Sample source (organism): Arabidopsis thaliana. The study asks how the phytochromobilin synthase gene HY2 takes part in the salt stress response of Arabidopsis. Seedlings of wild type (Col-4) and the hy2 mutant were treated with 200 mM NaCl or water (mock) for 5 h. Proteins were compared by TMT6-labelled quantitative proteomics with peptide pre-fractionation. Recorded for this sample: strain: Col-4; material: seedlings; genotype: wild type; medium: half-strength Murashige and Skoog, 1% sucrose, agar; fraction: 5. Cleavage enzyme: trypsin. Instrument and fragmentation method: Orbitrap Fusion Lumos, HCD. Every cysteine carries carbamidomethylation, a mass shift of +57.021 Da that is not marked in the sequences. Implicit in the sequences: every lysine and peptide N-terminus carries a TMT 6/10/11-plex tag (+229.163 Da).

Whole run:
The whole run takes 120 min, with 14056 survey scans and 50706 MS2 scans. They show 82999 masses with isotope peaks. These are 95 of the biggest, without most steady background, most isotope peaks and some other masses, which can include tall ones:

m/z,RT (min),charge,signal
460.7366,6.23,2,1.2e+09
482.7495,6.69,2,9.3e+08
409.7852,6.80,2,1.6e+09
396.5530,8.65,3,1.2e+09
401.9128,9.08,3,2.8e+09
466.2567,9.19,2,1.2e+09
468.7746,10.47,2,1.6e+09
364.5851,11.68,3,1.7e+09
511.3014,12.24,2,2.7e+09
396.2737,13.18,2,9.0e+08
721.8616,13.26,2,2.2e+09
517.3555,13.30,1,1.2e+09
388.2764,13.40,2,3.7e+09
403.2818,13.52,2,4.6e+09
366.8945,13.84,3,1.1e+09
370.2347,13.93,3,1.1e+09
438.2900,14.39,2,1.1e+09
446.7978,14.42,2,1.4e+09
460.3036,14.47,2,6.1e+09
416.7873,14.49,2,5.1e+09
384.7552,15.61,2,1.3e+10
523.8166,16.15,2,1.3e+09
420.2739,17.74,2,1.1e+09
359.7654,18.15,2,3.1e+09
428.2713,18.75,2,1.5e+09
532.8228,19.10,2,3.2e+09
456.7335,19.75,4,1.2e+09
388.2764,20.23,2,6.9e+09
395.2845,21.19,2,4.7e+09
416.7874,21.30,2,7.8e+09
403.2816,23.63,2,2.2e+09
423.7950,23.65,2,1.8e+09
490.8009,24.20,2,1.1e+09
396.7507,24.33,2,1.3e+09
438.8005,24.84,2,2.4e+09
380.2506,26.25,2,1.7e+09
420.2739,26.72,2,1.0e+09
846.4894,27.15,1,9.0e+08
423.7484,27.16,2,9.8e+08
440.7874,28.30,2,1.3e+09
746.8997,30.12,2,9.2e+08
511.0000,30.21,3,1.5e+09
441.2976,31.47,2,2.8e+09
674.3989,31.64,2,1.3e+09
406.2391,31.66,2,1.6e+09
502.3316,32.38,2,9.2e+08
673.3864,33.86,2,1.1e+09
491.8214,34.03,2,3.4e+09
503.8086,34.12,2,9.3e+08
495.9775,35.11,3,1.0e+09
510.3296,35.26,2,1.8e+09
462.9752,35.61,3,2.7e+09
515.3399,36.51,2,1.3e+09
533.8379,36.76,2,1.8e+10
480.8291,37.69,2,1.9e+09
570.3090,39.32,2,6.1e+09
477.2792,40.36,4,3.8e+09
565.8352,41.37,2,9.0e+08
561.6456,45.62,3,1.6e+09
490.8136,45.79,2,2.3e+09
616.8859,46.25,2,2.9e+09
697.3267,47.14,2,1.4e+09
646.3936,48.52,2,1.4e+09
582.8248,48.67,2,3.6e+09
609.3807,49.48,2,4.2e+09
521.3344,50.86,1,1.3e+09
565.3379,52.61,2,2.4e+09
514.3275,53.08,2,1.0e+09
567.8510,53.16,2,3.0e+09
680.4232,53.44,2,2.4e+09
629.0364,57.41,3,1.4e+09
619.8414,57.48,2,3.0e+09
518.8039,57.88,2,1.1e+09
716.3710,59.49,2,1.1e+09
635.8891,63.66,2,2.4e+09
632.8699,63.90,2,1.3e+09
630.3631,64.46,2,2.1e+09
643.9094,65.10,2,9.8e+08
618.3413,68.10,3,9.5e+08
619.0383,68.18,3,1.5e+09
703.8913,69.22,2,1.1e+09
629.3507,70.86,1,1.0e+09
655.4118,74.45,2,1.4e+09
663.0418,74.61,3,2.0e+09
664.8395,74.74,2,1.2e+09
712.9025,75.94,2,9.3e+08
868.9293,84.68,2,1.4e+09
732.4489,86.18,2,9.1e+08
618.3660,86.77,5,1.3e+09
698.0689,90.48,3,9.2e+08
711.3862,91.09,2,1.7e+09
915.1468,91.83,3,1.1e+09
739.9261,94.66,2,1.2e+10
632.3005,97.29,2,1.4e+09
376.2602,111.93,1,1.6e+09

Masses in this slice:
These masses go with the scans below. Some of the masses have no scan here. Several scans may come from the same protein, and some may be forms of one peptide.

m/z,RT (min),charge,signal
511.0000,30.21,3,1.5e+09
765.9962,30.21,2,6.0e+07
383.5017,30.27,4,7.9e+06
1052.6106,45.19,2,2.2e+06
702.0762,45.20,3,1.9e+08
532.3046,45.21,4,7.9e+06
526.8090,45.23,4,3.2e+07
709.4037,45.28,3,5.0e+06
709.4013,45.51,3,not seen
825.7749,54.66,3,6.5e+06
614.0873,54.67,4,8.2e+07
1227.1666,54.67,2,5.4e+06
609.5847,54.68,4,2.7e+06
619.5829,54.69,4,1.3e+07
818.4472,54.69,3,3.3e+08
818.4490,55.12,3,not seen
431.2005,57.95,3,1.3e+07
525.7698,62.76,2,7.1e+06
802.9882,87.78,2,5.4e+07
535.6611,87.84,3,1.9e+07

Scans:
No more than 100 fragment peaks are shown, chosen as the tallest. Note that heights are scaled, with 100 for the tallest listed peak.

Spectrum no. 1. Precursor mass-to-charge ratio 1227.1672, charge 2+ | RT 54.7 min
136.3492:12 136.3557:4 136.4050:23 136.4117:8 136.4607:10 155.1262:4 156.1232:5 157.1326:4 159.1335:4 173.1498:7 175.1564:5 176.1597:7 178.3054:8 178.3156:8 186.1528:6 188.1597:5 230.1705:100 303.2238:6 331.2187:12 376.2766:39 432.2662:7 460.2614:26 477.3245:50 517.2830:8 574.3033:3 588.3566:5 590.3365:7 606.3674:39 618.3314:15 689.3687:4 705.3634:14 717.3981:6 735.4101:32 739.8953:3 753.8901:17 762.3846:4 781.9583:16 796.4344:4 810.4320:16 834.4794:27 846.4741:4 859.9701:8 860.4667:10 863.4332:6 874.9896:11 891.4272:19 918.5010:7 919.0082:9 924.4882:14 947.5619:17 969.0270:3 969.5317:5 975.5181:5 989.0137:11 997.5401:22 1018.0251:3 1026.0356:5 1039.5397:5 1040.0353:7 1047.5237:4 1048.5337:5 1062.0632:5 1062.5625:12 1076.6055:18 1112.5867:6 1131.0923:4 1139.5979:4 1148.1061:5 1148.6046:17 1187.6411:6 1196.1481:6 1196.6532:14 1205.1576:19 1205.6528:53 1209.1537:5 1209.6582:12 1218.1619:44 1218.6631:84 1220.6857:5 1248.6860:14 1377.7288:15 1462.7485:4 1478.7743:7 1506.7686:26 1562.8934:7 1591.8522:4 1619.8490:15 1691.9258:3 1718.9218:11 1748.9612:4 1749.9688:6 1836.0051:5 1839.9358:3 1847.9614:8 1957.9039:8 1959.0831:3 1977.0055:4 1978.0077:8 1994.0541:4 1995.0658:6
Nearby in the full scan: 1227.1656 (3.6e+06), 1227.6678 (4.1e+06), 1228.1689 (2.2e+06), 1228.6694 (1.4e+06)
Assignments: 230.1705 cleaved tag, 303.2238 a1, 331.2187 b1, 376.2766 y1, 432.2662 a2, 460.2614 b2, 477.3245 y2, 517.2830 b3, 588.3566 y3-H2O, 590.3365 a4, 606.3674 y3, 618.3314 b4, 689.3687 b9++, 705.3634 b5, 717.3981 y4-H2O, 735.4101 y4, 753.8901 b10++, 762.3846 b6, 781.9583 y9++, 810.4320 b11++, 834.4794 y5, 846.4741 y10++, 859.9701 b12++, 860.4667 b12++ isotope, 863.4332 a7, 874.9896 y11++, 891.4272 b7, 918.5010 y12++, 919.0082 y12++ isotope, 924.4882 b13++, 947.5619 y6, 969.0270 y13++, 969.5317 y13++ isotope, 989.0137 b14++, 997.5401 y14++, 1039.5397 b15++, 1040.0353 b15++ isotope, 1062.0632 y15++, 1062.5625 y15++ isotope, 1076.6055 y7, 1187.6411 y8-H2O, 1205.6528 y8, 1218.1619 p-H2O++, 1218.6631 p-NH3++, 1220.6857 a8, 1248.6860 b8, 1377.7288 b9, 1478.7743 a10, 1506.7686 b10, 1562.8934 y9, 1591.8522 a11, 1619.8490 b11, 1718.9218 b12, 1748.9612 y11, 1749.9688 y11 isotope, 1836.0051 y12, 1847.9614 b13, 1977.0055 b14, 1978.0077 b14 isotope
ID: TEGTSGEKEEIVEETK
Probability: 99%
Competing matches: none close

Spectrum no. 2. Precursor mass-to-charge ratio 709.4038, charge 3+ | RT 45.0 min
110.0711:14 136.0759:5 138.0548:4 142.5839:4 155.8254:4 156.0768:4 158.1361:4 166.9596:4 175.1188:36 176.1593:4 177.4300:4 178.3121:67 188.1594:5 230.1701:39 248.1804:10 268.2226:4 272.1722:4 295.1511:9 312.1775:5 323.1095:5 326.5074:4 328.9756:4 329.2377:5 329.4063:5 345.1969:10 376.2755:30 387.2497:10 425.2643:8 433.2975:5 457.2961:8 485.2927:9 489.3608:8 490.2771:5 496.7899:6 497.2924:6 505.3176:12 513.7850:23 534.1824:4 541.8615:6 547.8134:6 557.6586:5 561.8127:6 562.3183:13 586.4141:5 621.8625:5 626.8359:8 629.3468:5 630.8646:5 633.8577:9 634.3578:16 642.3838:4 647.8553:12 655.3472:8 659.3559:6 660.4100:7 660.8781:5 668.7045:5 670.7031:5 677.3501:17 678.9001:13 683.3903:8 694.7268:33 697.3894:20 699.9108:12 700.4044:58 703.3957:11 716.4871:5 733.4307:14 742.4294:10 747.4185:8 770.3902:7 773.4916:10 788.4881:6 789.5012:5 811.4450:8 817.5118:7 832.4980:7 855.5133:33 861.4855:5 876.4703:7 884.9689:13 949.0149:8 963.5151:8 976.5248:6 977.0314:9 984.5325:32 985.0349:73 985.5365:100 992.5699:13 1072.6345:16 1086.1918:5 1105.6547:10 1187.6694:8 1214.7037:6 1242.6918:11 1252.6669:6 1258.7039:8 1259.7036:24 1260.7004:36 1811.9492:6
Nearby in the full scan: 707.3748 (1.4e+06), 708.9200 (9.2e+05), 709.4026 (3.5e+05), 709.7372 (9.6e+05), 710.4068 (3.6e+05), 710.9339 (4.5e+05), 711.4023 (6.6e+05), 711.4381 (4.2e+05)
Assignments: 230.1701 cleaved tag, 376.2755 y1, 387.2497 b3++, 505.3176 y2, 561.8127 b6++, 626.8359 y9++, 634.3578 y3, 647.8553 b8++, 697.3894 b9++, 703.3957 p-H2O+++, 733.4307 y4, 770.3902 y12++, 773.4916 b3, 811.4450 b11++, 832.4980 y5, 1252.6669 y9
ID: KGETPETAVVEEK + a sodium ion in place of a proton (+21.982 Da) (site open)
Probability: 90%
Competing matches: none close

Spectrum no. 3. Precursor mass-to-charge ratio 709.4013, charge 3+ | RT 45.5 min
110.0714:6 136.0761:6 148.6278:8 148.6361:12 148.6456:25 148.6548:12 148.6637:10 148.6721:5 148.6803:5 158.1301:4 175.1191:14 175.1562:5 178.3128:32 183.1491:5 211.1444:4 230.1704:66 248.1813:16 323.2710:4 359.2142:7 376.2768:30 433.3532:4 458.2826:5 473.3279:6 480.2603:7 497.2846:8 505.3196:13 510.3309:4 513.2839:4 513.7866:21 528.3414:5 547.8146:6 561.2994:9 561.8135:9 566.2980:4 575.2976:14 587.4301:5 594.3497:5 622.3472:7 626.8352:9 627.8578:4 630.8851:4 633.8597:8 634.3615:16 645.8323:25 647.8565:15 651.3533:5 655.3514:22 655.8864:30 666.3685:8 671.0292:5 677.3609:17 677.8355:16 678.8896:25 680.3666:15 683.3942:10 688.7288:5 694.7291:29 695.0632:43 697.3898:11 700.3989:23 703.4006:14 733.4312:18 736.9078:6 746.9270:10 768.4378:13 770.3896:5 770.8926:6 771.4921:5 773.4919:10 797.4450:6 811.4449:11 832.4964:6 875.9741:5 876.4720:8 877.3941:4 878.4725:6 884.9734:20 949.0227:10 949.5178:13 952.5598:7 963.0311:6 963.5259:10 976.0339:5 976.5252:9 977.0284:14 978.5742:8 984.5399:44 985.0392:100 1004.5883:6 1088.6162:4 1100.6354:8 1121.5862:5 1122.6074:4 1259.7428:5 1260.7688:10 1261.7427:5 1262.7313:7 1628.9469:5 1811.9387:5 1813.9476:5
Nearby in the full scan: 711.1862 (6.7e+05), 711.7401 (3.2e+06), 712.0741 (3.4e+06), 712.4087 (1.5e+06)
The same precursor as scan 2. The peaks in common include scan 2's b11++, y1, y2, y3, y4, y5, y9++ and y12++.
Assignments: 230.1704 cleaved tag, 376.2768 y1, 505.3196 y2, 561.8135 b6++, 587.4301 b1, 626.8352 y9++, 634.3615 y3, 647.8565 b8++, 677.3609 y10++, 697.3898 b9++, 703.4006 p-H2O+++, 733.4312 y4, 746.9270 b10++, 770.3896 y12++, 770.8926 y12++ isotope, 773.4919 b3, 811.4449 b11++, 832.4964 y5, 875.9741 b12++, 876.4720 b12++ isotope, 1004.5883 y7, 1122.6074 b6
ID: KGETPETAVVEEK with a sodium ion in place of a proton (+21.982 Da) (unlocalised)
Probability: 90%
Competing matches: none close

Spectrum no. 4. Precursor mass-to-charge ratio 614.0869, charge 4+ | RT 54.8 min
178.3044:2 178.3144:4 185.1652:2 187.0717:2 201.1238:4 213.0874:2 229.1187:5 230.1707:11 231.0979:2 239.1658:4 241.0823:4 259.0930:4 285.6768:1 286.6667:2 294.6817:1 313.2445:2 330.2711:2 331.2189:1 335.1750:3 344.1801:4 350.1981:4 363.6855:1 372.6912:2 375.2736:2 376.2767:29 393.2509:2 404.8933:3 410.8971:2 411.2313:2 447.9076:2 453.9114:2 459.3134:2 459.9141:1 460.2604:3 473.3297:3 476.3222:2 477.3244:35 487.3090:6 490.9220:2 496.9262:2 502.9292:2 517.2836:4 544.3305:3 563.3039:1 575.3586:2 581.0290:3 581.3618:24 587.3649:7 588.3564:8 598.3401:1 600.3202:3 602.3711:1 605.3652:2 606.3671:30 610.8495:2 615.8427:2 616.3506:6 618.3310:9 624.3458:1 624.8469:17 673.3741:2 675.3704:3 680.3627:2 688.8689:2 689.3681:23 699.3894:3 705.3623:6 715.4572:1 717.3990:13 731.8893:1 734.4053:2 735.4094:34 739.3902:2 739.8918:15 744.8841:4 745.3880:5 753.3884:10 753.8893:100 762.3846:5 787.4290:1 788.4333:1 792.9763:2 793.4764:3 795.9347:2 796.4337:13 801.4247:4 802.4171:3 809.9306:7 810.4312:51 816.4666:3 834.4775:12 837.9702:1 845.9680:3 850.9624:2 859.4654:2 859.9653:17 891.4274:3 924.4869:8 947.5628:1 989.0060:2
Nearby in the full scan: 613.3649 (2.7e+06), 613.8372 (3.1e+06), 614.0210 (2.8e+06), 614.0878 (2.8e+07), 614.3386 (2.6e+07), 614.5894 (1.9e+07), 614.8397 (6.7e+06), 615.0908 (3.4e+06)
The same neutral mass as scan 1, in a different charge state and at about the same time. Recurring here: scan 1's b13++, b14++, y1, y2, y3, y4, y5 and y6.
Assignments: 187.0717 internal EG, 201.1238 internal VE-CO, 213.0874 internal ET-H2O, 229.1187 internal VE, 230.1707 cleaved tag, 231.0979 internal ET, 239.1658 y2++, 241.0823 internal EE-H2O, 259.0930 internal EE, 294.6817 y3-H2O++, 331.2189 b1, 376.2767 y1, 459.3134 y2-H2O, 460.2604 b2, 477.3244 y2, 487.3090 internal EK, 517.2836 b3, 544.3305 internal GEK, 588.3564 y3-H2O, 598.3401 internal EKE-H2O, 600.3202 b4-H2O, 606.3671 y3, 615.8427 b8-H2O++, 616.3506 internal EKE, 618.3310 b4, 624.8469 b8++, 673.3741 internal GEKE, 680.3627 b9-H2O++, 689.3681 b9++, 705.3623 b5, 717.3990 y4-H2O, 735.4094 y4, 744.8841 b10-H2O++, 745.3880 b10-H2O++ isotope, 753.8893 b10++, 762.3846 b6, 801.4247 b11-H2O++, 810.4312 b11++, 816.4666 y5-H2O, 834.4775 y5, 837.9702 y10-NH3++, 850.9624 b12-H2O++, 859.9653 b12++, 891.4274 b7, 924.4869 b13++, 947.5628 y6, 989.0060 b14++
ID: TEGTSGEKEEIVEETK
Probability: 99%
Competing matches: none close

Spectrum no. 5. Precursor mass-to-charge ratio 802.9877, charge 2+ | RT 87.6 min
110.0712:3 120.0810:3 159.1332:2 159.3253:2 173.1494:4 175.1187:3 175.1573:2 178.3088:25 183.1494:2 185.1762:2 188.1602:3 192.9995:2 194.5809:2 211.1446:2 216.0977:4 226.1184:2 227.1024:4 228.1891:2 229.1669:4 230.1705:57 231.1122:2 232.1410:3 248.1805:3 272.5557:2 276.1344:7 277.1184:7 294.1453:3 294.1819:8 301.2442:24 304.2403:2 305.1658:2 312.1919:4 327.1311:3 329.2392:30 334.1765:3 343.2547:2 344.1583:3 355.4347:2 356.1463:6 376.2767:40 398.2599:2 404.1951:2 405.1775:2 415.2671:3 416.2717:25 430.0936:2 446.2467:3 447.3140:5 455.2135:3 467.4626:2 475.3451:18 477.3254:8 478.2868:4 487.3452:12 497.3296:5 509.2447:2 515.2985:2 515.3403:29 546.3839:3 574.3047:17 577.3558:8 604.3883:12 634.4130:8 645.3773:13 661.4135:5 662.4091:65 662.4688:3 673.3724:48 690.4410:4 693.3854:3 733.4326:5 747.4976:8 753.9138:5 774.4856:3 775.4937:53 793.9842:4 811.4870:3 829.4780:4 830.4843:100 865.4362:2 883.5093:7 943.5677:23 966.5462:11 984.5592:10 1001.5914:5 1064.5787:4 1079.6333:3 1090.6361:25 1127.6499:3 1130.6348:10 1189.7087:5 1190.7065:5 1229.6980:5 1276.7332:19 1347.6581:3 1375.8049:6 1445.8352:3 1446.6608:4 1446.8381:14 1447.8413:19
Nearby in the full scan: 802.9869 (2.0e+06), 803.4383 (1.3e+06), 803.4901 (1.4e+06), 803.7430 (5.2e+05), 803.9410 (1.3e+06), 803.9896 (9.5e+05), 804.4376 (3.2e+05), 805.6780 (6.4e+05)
Assignments: 120.0810 Imm-F, 183.1494 internal LP-CO, 211.1446 internal LP, 227.1024 internal PE, 230.1705 cleaved tag, 301.2442 a1, 329.2392 b1, 334.1765 internal SVF, 356.1463 internal PEE, 376.2767 y1, 398.2599 b2-H2O, 416.2717 b2, 455.2135 internal PEEV, 475.3451 y2, 487.3452 a3, 497.3296 b3-H2O, 515.3403 b3, 604.3883 y3, 634.4130 a4, 662.4091 b4, 733.4326 y4, 747.4976 a5, 775.4937 b5, 793.9842 p-H2O++, 830.4843 y5, 943.5677 y6, 1001.5914 b7, 1090.6361 y7, 1130.6348 b8, 1189.7087 y8, 1190.7065 y8 isotope, 1229.6980 b9, 1276.7332 y9
ID: VSVFLPEEVK
Probability: 99%
Competing matches: none close

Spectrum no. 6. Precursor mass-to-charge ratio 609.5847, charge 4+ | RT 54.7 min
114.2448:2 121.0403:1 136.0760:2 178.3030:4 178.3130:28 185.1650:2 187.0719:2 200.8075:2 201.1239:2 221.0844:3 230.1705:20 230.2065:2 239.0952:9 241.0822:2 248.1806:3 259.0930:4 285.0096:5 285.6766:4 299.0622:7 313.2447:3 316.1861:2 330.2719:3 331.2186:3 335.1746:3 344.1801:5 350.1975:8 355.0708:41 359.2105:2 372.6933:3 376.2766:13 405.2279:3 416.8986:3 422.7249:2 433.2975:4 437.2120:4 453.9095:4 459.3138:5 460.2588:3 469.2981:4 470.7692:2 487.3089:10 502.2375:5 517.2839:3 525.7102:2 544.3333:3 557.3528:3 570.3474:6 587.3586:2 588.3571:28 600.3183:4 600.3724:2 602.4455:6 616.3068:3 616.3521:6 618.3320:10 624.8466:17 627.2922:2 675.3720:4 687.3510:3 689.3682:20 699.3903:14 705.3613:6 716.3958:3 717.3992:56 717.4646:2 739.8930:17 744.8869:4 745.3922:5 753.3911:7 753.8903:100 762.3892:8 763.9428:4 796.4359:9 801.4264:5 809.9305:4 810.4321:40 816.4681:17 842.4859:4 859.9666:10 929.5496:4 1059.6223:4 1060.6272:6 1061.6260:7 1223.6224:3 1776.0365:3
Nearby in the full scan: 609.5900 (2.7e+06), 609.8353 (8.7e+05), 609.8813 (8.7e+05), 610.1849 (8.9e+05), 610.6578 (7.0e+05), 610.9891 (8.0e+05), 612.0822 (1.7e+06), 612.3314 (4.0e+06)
Relative to scan 4, this peptide measures about 18.01 Da lighter. The peaks in common include that scan's b5, b6, b8++, b9++, b10++, b11++, b12++ and y1. Shifted by that mass: scan 4's y2 to 459.3138, y3 to 588.3571, y4 to 717.3992, y5 to 816.4681, y6 to 929.5496.
Assignments: 187.0719 internal EG, 230.1705 cleaved tag, 241.0822 internal EE-H2O, 259.0930 internal EE, 285.6766 y3-H2O++, 331.2186 b1, 350.1975 y4-H2O++, 376.2766 y1, 459.3138 y2, 460.2588 b2, 469.2981 internal EK-H2O, 487.3089 internal EK, 517.2839 b3, 544.3333 internal GEK, 570.3474 y3-H2O, 588.3571 y3, 600.3183 b4-H2O, 616.3521 internal EKE, 618.3320 b4, 624.8466 b8++, 687.3510 b5-H2O, 689.3682 b9++, 699.3903 y4-H2O, 705.3613 b5, 717.3992 y4, 744.8869 b10-H2O++, 745.3922 internal EKEE, 753.8903 b10++, 762.3892 b6, 763.9428 y9-H2O++, 801.4264 b11-H2O++, 810.4321 b11++, 816.4681 y5, 859.9666 b12++, 929.5496 y6
ID: TEGTSGEKEEIVEET[-18.0106]K
Probability: 85%
Competing matches: none close

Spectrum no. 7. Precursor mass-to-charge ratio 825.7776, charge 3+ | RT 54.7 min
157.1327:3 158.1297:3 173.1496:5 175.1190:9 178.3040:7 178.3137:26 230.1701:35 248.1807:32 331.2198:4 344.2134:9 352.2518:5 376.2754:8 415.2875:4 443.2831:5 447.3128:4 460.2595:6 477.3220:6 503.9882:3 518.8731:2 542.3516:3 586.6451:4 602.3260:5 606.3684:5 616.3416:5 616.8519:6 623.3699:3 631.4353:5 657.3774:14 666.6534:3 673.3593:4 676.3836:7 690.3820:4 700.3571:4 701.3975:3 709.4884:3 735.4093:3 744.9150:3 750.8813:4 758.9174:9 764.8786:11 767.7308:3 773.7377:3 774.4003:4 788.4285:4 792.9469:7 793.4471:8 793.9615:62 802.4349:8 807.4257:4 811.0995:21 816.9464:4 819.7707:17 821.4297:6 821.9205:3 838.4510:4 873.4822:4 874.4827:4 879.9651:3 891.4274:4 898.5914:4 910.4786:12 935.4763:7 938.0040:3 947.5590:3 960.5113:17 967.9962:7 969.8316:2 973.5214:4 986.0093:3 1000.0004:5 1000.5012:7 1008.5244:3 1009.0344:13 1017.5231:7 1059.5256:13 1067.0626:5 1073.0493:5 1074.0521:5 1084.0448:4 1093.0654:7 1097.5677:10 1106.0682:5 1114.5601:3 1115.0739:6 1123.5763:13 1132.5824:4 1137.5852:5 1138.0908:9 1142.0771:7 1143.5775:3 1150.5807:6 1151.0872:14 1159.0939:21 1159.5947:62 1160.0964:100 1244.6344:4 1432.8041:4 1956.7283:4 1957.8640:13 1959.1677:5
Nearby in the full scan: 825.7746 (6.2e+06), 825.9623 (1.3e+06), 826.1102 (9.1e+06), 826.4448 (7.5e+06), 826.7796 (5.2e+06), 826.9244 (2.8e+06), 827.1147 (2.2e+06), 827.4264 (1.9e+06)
Assignments: 230.1701 cleaved tag, 331.2198 b1, 376.2754 y1, 460.2595 b2, 477.3220 y2, 606.3684 y3, 700.3571 b9++, 735.4093 y4, 764.8786 b10++, 792.9469 y9++, 793.4471 y9++ isotope, 819.7707 p-H2O+++, 821.4297 b11++, 891.4274 b7, 935.4763 b13++, 947.5590 y6, 1000.0004 b14++, 1000.5012 b14++ isotope, 1008.5244 y14++, 1073.0493 y15++
ID: TEGTSGEKEEIVEETK with a sodium ion in place of a proton (+21.982 Da) (unlocalised)
Probability: 40%
Competing matches: none close

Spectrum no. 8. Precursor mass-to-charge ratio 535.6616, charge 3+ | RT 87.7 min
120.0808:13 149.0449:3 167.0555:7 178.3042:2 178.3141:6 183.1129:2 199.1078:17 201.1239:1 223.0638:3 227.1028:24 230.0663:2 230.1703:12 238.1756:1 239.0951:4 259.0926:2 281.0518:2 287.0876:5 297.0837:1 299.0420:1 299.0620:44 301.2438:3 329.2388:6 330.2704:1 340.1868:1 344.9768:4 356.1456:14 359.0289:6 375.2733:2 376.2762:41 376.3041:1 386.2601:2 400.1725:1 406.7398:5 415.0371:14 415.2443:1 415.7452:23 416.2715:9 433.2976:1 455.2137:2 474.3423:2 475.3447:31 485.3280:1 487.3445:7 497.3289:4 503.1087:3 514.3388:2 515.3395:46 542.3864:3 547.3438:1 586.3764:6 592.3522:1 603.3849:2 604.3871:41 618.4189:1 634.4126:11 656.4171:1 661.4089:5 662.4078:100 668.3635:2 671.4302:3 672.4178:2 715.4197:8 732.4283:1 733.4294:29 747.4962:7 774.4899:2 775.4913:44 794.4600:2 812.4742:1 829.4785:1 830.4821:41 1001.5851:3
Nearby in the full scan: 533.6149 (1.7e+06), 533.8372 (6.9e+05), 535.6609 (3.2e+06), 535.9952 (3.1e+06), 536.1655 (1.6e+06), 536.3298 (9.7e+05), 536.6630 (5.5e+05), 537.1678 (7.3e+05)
The same neutral mass as scan 5, at another charge and at about the same time. The peaks in common include that scan's b4, b5, b7, y1, y2, y3, y4 and y5.
Assignments: 120.0808 Imm-F, 199.1078 internal PE-CO, 227.1028 internal PE, 230.1703 cleaved tag, 238.1756 y2++, 259.0926 internal EE, 301.2438 a1, 329.2388 b1, 340.1868 internal LPE, 356.1456 internal PEE, 376.2762 y1, 406.7398 y5-H2O++, 415.7452 y5++, 416.2715 b2, 455.2137 internal PEEV, 475.3447 y2, 487.3445 a3, 497.3289 b3-H2O, 515.3395 b3, 586.3764 y3-H2O, 604.3871 y3, 634.4126 a4, 662.4078 b4, 715.4197 y4-H2O, 733.4294 y4, 747.4962 a5, 775.4913 b5, 812.4742 y5-H2O, 830.4821 y5, 1001.5851 b7
ID: VSVFLPEEVK
Probability: 99%
Competing matches: none close

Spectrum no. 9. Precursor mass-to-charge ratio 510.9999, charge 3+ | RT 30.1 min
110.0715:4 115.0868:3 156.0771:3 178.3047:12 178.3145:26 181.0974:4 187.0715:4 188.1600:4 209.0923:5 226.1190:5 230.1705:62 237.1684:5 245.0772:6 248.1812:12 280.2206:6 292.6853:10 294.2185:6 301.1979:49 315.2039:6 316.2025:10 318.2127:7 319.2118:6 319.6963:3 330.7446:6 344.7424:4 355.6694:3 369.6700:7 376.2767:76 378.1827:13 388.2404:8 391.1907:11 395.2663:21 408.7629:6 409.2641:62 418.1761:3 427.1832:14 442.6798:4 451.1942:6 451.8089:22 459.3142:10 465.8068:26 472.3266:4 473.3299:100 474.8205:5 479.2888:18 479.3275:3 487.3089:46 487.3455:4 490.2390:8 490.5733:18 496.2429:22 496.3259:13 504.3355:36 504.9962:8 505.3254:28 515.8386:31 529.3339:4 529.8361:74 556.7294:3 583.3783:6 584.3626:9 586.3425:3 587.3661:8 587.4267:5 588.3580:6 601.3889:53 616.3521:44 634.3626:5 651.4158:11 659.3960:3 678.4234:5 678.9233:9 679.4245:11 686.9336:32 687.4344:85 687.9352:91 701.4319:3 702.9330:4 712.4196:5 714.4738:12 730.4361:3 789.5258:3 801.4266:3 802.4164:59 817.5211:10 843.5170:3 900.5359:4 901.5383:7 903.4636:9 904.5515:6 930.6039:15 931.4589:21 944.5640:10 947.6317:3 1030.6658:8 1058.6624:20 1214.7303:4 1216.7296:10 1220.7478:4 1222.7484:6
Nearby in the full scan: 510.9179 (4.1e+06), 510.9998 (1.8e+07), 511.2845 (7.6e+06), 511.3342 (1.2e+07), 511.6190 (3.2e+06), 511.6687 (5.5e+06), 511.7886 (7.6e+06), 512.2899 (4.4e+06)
Assignments: 230.1705 cleaved tag, 237.1684 y2++, 292.6853 y3-NH3++, 294.2185 b1++, 301.1979 y3++, 344.7424 b2++, 376.2767 y1, 409.2641 b3++, 465.8068 b4++, 473.3299 y2, 504.9962 p-H2O+++, 505.3254 p-NH3+++, 529.8361 b5++, 583.3783 y3-H2O, 584.3626 y3-NH3, 587.4267 b1, 601.3889 y3, 714.4738 y4, 789.5258 a3, 817.5211 b3, 843.5170 y5, 930.6039 b4, 944.5640 y6, 1030.6658 a5, 1058.6624 b5
ID: KTELQPK
Probability: 99%
Competing matches: none close

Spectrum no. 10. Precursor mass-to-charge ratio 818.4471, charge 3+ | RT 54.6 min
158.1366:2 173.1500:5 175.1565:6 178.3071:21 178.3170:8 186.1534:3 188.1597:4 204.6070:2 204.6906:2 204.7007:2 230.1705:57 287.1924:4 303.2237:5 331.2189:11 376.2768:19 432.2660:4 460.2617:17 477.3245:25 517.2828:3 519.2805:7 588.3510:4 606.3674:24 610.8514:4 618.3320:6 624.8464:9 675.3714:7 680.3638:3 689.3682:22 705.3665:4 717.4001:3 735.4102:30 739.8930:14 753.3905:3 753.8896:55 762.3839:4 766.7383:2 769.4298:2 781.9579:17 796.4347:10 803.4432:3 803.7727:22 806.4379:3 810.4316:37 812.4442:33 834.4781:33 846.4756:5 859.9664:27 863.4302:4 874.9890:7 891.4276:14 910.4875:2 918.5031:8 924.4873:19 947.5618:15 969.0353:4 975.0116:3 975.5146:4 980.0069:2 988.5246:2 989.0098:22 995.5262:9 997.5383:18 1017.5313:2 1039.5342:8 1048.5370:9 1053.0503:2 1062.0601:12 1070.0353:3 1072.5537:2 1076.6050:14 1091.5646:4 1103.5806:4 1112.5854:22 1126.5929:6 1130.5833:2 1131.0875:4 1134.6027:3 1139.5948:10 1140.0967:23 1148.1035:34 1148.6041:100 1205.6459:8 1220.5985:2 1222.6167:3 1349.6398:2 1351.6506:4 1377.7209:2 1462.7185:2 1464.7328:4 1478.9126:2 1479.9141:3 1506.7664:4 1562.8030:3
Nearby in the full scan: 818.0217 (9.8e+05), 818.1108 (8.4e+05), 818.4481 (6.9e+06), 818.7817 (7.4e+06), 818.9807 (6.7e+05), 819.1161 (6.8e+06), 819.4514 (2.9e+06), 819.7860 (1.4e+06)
Same neutral mass as scan 1, at another charge and at about the same time. Recurring here: scan 1's y8, y9++, y10++, y11++, y12++, y13++, y14++ and y15++.
Assignments: 230.1705 cleaved tag, 303.2237 a1, 331.2189 b1, 376.2768 y1, 432.2660 a2, 460.2617 b2, 477.3245 y2, 517.2828 b3, 588.3510 y3-H2O, 606.3674 y3, 618.3320 b4, 624.8464 b8++, 680.3638 b9-H2O++, 689.3682 b9++, 705.3665 b5, 717.4001 y4-H2O, 735.4102 y4, 753.8896 b10++, 762.3839 b6, 781.9579 y9++, 810.4316 b11++, 812.4442 p-H2O+++, 834.4781 y5, 846.4756 y10++, 859.9664 b12++, 863.4302 a7, 874.9890 y11++, 891.4276 b7, 918.5031 y12++, 924.4873 b13++, 947.5618 y6, 969.0353 y13++, 980.0069 b14-H2O++, 989.0098 b14++, 997.5383 y14++, 1039.5342 b15++, 1053.0503 y15-H2O++, 1062.0601 y15++, 1076.6050 y7, 1205.6459 y8, 1377.7209 b9, 1506.7664 b10
ID: TEGTSGEKEEIVEETK
Probability: 99%
Competing matches: none close

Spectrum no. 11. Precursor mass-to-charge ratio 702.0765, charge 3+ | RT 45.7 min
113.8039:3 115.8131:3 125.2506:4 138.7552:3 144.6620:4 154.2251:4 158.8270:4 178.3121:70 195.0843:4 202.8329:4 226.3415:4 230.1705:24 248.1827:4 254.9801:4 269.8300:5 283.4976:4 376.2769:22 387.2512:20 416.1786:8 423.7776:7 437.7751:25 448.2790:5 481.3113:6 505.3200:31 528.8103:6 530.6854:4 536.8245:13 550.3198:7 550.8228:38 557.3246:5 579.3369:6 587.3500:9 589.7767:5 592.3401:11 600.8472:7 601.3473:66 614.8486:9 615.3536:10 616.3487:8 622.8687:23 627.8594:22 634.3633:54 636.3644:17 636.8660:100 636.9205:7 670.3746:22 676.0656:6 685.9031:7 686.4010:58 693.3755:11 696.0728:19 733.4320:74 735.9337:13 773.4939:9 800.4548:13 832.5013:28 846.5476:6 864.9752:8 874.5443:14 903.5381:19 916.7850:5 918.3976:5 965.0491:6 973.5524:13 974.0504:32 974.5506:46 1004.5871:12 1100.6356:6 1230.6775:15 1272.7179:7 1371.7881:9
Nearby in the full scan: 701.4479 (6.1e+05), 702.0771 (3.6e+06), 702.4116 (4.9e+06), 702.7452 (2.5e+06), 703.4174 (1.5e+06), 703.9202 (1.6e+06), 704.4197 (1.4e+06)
Relative to scan 3, this peptide measures about 21.97 Da lighter. Shared peaks include that scan's b3, y1, y2, y3, y4, y5 and y7. Moved by the same mass, divided by the ion's charge: scan 3's b6 to 1100.6356, b6++ to 550.8228, b8++ to 636.8660, b9++ to 686.4010, b10++ to 735.9337.
Assignments: 230.1705 cleaved tag, 376.2769 y1, 387.2512 b3++, 437.7751 b4++, 505.3200 y2, 550.8228 b6++, 592.3401 b7-H2O++, 601.3473 b7++, 616.3487 y3-H2O, 627.8594 b8-H2O++, 634.3633 y3, 636.8660 b8++, 686.4010 b9++, 696.0728 p-H2O+++, 733.4320 y4, 735.9337 b10++, 773.4939 b3, 800.4548 b11++, 832.5013 y5, 846.5476 a4, 864.9752 b12++, 874.5443 b4, 903.5381 y6, 1004.5871 y7, 1100.6356 b6, 1230.6775 y9, 1272.7179 b8, 1371.7881 b9
ID: KGETPETAVVEEK
Probability: 99%
Competing matches: none close

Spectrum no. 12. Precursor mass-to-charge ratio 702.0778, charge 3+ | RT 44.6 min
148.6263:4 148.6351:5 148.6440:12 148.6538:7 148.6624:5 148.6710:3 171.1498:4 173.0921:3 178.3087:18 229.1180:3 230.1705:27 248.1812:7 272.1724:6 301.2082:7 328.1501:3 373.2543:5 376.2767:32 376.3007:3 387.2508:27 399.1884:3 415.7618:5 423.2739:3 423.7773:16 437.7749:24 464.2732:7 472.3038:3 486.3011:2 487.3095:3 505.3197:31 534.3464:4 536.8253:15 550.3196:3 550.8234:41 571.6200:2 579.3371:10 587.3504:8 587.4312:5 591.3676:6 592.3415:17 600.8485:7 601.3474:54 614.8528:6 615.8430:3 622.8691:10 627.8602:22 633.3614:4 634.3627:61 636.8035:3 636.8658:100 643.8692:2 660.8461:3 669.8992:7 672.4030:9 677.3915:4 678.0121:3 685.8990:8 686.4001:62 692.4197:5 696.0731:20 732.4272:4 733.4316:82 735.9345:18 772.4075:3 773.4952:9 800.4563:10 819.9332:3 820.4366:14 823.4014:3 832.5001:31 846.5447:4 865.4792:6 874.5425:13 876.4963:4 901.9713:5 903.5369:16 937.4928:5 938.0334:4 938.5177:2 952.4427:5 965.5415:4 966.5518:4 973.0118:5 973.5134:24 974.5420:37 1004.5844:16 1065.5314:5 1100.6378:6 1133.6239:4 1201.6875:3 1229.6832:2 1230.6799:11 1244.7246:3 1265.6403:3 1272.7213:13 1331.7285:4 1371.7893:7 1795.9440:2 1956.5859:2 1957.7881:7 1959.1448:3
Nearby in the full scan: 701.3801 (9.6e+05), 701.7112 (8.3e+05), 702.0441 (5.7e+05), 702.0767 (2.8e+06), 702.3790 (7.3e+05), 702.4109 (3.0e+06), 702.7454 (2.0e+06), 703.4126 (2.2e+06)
Same precursor as scan 11. Recurring here: that scan's y1, y2, y3, y4, y5, y6, y7 and y9.
Assignments: 173.0921 internal TA, 229.1180 internal VE, 230.1705 cleaved tag, 328.1501 internal ETP, 376.2767 y1, 387.2508 b3++, 399.1884 internal PETA, 437.7749 b4++, 486.3011 b5++, 487.3095 y2-H2O, 505.3197 y2, 550.8234 b6++, 587.4312 b1, 592.3415 b7-H2O++, 601.3474 b7++, 615.8430 y9++, 627.8602 b8-H2O++, 634.3627 y3, 636.8658 b8++, 677.3915 b9-H2O++, 686.4001 b9++, 696.0731 p-H2O+++, 733.4316 y4, 735.9345 b10++, 773.4952 b3, 800.4563 b11++, 832.5001 y5, 846.5447 a4, 874.5425 b4, 903.5369 y6, 1004.5844 y7, 1100.6378 b6, 1133.6239 y8, 1201.6875 b7, 1230.6799 y9, 1244.7246 a8, 1272.7213 b8, 1331.7285 y10, 1371.7893 b9
ID: KGETPETAVVEEK
Probability: 99%
Competing matches: none close

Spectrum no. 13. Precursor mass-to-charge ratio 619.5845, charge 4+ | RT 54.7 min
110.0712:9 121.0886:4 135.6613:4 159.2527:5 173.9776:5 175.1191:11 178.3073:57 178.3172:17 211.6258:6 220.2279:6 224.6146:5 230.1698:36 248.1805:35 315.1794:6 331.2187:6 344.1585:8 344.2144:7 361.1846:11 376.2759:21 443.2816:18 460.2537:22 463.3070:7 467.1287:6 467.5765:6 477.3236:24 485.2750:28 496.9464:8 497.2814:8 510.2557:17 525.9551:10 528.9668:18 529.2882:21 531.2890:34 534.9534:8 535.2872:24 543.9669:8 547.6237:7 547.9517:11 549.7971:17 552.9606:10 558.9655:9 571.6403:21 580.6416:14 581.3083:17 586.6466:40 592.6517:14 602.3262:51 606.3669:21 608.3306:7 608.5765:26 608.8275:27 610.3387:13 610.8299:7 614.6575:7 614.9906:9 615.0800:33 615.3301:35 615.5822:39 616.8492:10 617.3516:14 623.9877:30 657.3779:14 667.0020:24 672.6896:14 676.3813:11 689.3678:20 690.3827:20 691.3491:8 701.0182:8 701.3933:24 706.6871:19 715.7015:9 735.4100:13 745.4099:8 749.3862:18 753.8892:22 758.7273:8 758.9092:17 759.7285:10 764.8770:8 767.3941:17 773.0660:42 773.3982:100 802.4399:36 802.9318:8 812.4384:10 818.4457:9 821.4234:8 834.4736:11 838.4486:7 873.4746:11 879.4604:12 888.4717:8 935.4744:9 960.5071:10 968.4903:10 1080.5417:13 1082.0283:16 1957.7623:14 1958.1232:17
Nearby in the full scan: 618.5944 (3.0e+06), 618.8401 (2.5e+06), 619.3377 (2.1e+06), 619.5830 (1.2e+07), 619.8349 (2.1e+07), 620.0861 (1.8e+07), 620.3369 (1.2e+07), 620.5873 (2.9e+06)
Compared with scan 1, this peptide measures about 21.99 Da heavier. Shared peaks include that scan's b1, b9++, y1, y2, y3, y4 and y5. Shifted by that mass, divided by the ion's charge: scan 1's b10++ to 764.8770, b11++ to 821.4234, b13++ to 935.4744.
Assignments: 230.1698 cleaved tag, 331.2187 b1, 376.2759 y1, 477.3236 y2, 528.9668 y9+++, 549.7971 y7++, 606.3669 y3, 615.0800 p-H2O++++, 615.3301 p-NH3++++, 615.5822 p-NH3++++ isotope, 672.6896 y14+++, 689.3678 b9++, 715.7015 y15+++, 735.4100 y4, 764.8770 b10++, 821.4234 b11++, 834.4736 y5, 935.4744 b13++
ID: TEGTSGEKEEIVEETK plus a sodium ion in place of a proton (+21.982 Da), site not determined
Probability: 75%
Competing matches: none close

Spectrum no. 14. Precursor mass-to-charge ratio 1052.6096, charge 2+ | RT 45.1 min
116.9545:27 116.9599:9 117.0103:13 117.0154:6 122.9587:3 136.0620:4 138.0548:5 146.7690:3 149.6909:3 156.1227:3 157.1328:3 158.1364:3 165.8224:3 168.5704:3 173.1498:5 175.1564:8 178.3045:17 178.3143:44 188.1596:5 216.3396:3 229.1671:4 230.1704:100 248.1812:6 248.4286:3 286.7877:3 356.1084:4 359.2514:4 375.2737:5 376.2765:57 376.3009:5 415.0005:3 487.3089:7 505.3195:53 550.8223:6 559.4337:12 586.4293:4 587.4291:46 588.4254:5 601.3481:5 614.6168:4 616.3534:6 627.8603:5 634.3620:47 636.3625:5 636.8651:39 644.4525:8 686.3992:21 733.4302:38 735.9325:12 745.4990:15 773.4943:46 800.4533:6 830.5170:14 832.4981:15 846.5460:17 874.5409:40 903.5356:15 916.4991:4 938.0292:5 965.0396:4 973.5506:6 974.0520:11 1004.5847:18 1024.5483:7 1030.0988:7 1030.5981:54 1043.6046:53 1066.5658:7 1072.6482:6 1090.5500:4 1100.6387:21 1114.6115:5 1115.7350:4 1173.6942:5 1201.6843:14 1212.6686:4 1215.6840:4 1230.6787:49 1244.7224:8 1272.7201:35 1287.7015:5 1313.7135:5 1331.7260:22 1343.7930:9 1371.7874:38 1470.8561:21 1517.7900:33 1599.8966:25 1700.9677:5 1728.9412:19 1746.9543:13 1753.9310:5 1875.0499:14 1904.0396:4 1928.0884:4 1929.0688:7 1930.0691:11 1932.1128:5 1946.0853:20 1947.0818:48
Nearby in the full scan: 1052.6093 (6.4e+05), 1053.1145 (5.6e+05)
The same neutral mass as scan 11, in a different charge state. The peaks in common include that scan's y1, y2, y3, y4, y5, y6, y7 and y9.
Assignments: 230.1704 cleaved tag, 359.2514 y1-NH3, 376.2765 y1, 487.3089 y2-H2O, 505.3195 y2, 550.8223 b6++, 559.4337 a1, 587.4291 b1, 601.3481 b7++, 616.3534 y3-H2O, 627.8603 b8-H2O++, 634.3620 y3, 636.8651 b8++, 644.4525 b2, 686.3992 b9++, 733.4302 y4, 735.9325 b10++, 745.4990 a3, 773.4943 b3, 800.4533 b11++, 832.4981 y5, 846.5460 a4, 874.5409 b4, 903.5356 y6, 1004.5847 y7, 1043.6046 p-H2O++, 1072.6482 a6, 1100.6387 b6, 1173.6942 a7, 1201.6843 b7, 1212.6686 y9-H2O, 1230.6787 y9, 1244.7224 a8, 1272.7201 b8, 1313.7135 y10-H2O, 1331.7260 y10, 1343.7930 a9, 1371.7874 b9, 1470.8561 b10, 1517.7900 y12, 1599.8966 b11, 1728.9412 b12
ID: KGETPETAVVEEK
Probability: 99%
Competing matches: none close

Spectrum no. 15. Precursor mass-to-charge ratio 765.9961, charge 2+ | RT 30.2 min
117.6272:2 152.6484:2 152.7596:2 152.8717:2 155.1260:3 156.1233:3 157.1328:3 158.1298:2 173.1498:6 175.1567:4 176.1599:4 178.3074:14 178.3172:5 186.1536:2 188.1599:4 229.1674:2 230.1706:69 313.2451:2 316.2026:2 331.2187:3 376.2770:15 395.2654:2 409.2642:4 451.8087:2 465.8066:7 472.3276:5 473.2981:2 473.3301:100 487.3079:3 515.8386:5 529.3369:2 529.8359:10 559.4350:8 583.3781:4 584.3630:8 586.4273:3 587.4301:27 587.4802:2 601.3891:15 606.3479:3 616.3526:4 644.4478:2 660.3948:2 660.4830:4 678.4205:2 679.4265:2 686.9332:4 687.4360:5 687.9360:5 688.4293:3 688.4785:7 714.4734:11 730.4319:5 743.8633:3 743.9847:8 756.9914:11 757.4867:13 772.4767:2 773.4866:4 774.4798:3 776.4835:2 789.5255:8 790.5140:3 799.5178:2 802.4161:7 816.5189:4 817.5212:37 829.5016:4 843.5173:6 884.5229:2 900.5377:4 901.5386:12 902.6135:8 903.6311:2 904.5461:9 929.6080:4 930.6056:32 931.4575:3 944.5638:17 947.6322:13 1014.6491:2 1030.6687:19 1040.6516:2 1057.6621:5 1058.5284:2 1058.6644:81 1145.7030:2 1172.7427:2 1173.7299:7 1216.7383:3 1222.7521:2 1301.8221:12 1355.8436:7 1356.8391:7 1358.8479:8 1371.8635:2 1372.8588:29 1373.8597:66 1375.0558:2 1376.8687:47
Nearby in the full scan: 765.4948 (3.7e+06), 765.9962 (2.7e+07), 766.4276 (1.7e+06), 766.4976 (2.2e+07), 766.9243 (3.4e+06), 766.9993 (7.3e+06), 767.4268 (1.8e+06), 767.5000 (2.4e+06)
The same neutral mass as scan 9, at another charge and at about the same time. Recurring here: that scan's b5, b5++, y1, y2, y3, y4, y5 and y6.
Assignments: 230.1706 cleaved tag, 376.2770 y1, 465.8066 b4++, 473.3301 y2, 529.8359 b5++, 559.4350 a1, 583.3781 y3-H2O, 584.3630 y3-NH3, 587.4301 b1, 601.3891 y3, 660.4830 a2, 688.4785 b2, 714.4734 y4, 756.9914 p-H2O++, 757.4867 p-NH3++, 789.5255 a3, 799.5178 b3-H2O, 817.5212 b3, 843.5173 y5, 902.6135 a4, 930.6056 b4, 944.5638 y6, 1030.6687 a5, 1040.6516 b5-H2O, 1058.6644 b5
ID: KTELQPK
Probability: 99%
Competing matches: none close
Likely also present: TGVEADEPQK, 2+, precursor 766.42. Ions: 487.3079 b3, 616.3526 b4, 730.4319 y4, 802.4161 b6, 931.4575 b7

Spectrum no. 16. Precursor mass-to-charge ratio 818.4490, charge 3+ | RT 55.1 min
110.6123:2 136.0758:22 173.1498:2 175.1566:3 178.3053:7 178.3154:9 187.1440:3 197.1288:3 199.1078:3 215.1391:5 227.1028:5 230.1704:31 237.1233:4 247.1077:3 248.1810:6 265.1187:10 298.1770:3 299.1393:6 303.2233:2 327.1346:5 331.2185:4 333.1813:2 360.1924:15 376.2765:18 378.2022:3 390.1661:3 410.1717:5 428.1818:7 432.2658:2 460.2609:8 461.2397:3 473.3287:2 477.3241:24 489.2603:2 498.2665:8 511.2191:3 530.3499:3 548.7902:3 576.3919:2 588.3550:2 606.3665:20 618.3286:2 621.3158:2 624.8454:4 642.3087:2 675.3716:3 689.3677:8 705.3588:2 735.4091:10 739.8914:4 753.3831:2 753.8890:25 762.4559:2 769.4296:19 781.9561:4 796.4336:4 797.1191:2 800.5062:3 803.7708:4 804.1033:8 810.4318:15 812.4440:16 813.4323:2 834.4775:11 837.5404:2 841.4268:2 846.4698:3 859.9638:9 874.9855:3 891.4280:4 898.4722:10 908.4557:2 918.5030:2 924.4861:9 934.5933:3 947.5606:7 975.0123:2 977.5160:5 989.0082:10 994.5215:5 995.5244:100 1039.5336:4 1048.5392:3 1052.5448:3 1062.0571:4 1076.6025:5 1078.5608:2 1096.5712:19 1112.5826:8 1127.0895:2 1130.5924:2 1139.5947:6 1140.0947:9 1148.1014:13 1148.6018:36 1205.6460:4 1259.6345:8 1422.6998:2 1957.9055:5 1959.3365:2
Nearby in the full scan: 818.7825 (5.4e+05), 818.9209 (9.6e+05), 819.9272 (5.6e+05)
Same neutral mass as scan 1, at another charge and at about the same time. The peaks in common include scan 1's y6, y7, y8, y9++, y10++, y11++, y12++ and y15++.
Assignments: 230.1704 cleaved tag, 303.2233 a1, 331.2185 b1, 376.2765 y1, 432.2658 a2, 460.2609 b2, 477.3241 y2, 588.3550 y3-H2O, 606.3665 y3, 618.3286 b4, 624.8454 b8++, 689.3677 b9++, 705.3588 b5, 735.4091 y4, 753.8890 b10++, 781.9561 y9++, 810.4318 b11++, 812.4440 p-H2O+++, 834.4775 y5, 846.4698 y10++, 859.9638 b12++, 874.9855 y11++, 891.4280 b7, 918.5030 y12++, 924.4861 b13++, 947.5606 y6, 989.0082 b14++, 1039.5336 b15++, 1062.0571 y15++, 1076.6025 y7, 1205.6460 y8
ID: TEGTSGEKEEIVEETK
Probability: 99%
Competing matches: none close

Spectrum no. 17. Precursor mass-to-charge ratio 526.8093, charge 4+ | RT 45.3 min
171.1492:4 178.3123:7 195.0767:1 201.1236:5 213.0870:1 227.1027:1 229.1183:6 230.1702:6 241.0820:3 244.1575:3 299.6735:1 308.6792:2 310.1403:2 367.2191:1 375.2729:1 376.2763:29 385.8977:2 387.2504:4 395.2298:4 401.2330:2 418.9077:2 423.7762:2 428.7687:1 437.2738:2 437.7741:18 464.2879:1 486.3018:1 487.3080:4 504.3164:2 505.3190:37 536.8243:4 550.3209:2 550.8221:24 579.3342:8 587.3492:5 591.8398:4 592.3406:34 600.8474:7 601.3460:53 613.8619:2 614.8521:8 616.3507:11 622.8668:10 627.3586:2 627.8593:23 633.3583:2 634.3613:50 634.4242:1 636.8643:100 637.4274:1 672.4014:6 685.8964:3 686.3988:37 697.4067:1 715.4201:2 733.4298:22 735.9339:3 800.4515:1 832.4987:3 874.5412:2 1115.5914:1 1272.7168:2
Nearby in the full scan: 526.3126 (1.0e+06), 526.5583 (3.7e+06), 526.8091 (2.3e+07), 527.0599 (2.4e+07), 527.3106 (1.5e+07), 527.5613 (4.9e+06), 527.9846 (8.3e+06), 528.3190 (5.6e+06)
The same neutral mass as scan 11, at another charge and at about the same time. Recurring here: scan 11's b9++, b10++, b11++, y1, y2, y3, y4 and y5.
Assignments: 201.1236 internal VE-CO, 227.1027 internal PE, 229.1183 internal VE, 230.1702 cleaved tag, 244.1575 y2-H2O++, 308.6792 y3-H2O++, 367.2191 y4++, 376.2763 y1, 387.2504 b3++, 428.7687 b4-H2O++, 437.7741 b4++, 486.3018 b5++, 487.3080 y2-H2O, 505.3190 y2, 550.8221 b6++, 592.3406 b7-H2O++, 601.3460 b7++, 616.3507 y3-H2O, 627.8593 b8-H2O++, 634.3613 y3, 636.8643 b8++, 686.3988 b9++, 715.4201 y4-H2O, 733.4298 y4, 735.9339 b10++, 800.4515 b11++, 832.4987 y5, 874.5412 b4, 1272.7168 b8
ID: KGETPETAVVEEK
Probability: 99%
Competing matches: none close

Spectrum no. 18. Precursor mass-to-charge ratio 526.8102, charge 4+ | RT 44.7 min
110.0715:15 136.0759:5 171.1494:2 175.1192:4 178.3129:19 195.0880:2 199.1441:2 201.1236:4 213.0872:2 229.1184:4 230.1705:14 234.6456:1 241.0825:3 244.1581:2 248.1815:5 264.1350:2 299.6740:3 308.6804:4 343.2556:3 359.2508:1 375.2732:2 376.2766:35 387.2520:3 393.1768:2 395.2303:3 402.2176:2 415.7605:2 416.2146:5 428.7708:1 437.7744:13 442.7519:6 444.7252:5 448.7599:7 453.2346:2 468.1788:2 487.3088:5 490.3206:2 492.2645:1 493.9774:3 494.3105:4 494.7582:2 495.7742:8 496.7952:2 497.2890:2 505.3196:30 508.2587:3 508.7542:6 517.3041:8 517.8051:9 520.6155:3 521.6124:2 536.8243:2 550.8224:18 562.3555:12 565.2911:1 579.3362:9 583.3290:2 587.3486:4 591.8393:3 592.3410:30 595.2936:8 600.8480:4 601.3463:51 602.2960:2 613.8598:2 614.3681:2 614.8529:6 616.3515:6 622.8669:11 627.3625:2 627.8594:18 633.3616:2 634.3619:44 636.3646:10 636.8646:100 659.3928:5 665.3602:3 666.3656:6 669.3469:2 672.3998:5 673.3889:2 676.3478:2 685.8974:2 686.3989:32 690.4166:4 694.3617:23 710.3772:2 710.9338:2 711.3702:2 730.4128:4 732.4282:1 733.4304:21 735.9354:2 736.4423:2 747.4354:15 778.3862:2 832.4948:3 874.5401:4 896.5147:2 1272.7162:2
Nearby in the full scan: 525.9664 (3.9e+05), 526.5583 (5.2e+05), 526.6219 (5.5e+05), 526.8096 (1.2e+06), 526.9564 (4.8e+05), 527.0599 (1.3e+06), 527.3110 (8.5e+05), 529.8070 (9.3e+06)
The same neutral mass as scan 12, in a different charge state and at about the same time. Recurring here: scan 12's b8++, b9++, b10++, y1, y2, y3, y4 and y5.
Assignments: 171.1494 internal VV-CO, 199.1441 internal VV, 201.1236 internal VE-CO, 229.1184 internal VE, 230.1705 cleaved tag, 244.1581 y2-H2O++, 308.6804 y3-H2O++, 359.2508 y1-NH3, 376.2766 y1, 387.2520 b3++, 428.7708 b4-H2O++, 437.7744 b4++, 487.3088 y2-H2O, 505.3196 y2, 550.8224 b6++, 592.3410 b7-H2O++, 601.3463 b7++, 616.3515 y3-H2O, 627.8594 b8-H2O++, 634.3619 y3, 636.8646 b8++, 666.3656 y10++, 686.3989 b9++, 733.4304 y4, 735.9354 b10++, 736.4423 b10++ isotope, 832.4948 y5, 874.5401 b4, 1272.7162 b8
ID: KGETPETAVVEEK
Probability: 99%
Competing matches: none close
Likely also present: YDSVHGQWK, 3+, precursor 526.62. Ions: 508.2587 b2, 562.3555 y2, 595.2936 b3, 690.4166 y3, 694.3617 b4, 747.4354 y4

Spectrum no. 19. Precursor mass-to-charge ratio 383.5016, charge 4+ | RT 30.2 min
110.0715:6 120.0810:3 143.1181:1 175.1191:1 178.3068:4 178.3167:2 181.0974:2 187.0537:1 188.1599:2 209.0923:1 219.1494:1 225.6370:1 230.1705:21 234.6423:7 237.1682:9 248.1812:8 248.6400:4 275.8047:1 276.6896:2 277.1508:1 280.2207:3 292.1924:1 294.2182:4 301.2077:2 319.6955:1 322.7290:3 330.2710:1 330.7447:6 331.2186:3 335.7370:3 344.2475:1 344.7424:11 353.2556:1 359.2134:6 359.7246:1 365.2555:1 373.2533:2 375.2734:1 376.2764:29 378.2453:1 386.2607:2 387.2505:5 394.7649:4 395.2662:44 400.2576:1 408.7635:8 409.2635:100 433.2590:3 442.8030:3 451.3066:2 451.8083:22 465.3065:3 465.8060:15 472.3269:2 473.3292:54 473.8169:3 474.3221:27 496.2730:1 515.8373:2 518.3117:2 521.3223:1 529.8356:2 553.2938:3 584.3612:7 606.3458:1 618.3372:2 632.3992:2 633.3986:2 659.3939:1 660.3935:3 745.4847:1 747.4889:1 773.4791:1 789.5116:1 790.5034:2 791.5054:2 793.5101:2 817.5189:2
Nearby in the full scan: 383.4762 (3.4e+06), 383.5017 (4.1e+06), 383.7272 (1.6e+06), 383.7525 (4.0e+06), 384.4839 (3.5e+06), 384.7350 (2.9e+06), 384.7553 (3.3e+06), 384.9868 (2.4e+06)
The same neutral mass as scan 15, in a different charge state and at about the same time. The peaks in common include scan 15's b3, b4++, b5++, y1 and y2.
Assignments: 230.1705 cleaved tag, 237.1682 y2++, 294.2182 b1++, 335.7370 b2-H2O++, 344.7424 b2++, 376.2764 y1, 400.2576 b3-H2O++, 409.2635 b3++, 465.8060 b4++, 473.3292 y2, 521.3223 b5-NH3++, 529.8356 b5++, 584.3612 y3-NH3, 817.5189 b3
ID: KTELQPK
Probability: 98%
Competing matches: none close

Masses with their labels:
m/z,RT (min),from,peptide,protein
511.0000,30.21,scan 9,KTELQPK,PCAP1
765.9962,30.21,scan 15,KTELQPK,PCAP1
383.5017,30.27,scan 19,KTELQPK,PCAP1
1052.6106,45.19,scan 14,KGETPETAVVEEK,PCAP1
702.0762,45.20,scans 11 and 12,KGETPETAVVEEK,PCAP1
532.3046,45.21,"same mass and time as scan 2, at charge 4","KGETPETAVVEEK, carrying a sodium ion in place of a proton (+21.982 Da) at an undetermined site",PCAP1
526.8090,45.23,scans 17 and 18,KGETPETAVVEEK,PCAP1
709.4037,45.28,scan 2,"KGETPETAVVEEK, carrying a sodium ion in place of a proton (+21.982 Da) at an undetermined site",PCAP1
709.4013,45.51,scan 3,KGETPETAVVEEK with a sodium ion in place of a proton (+21.982 Da) (unlocalised),PCAP1
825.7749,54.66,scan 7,TEGTSGEKEEIVEETK with a sodium ion in place of a proton (+21.982 Da); the site is not settled (only a guess),"PCAP1, if the peptide is right"
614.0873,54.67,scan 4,TEGTSGEKEEIVEETK,PCAP1
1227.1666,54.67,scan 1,TEGTSGEKEEIVEETK,PCAP1
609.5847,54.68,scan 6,TEGTSGEKEEIVEET[-18.0106]K,PCAP1
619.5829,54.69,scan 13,"TEGTSGEKEEIVEETK plus a sodium ion in place of a proton (+21.982 Da), site not determined (uncertain)","PCAP1, if the peptide is right"
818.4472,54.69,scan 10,TEGTSGEKEEIVEETK,PCAP1
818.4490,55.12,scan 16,TEGTSGEKEEIVEETK,PCAP1
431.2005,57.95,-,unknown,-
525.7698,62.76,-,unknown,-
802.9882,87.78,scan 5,VSVFLPEEVK,PCAP1
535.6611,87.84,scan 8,VSVFLPEEVK,PCAP1

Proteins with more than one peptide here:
- Scans 1, 2, 3, 4, 5, 6, 8, 9, 10, 11, 12, 14, 15, 16, 17, 18 and 19: 4 peptides of Plasma membrane-associated cation-binding protein 1 (PCAP1, Q96262). These scans cover residues 48-54, 126-135 and 158-186 of its 225 residues. Scans 7 and 13 may belong here too.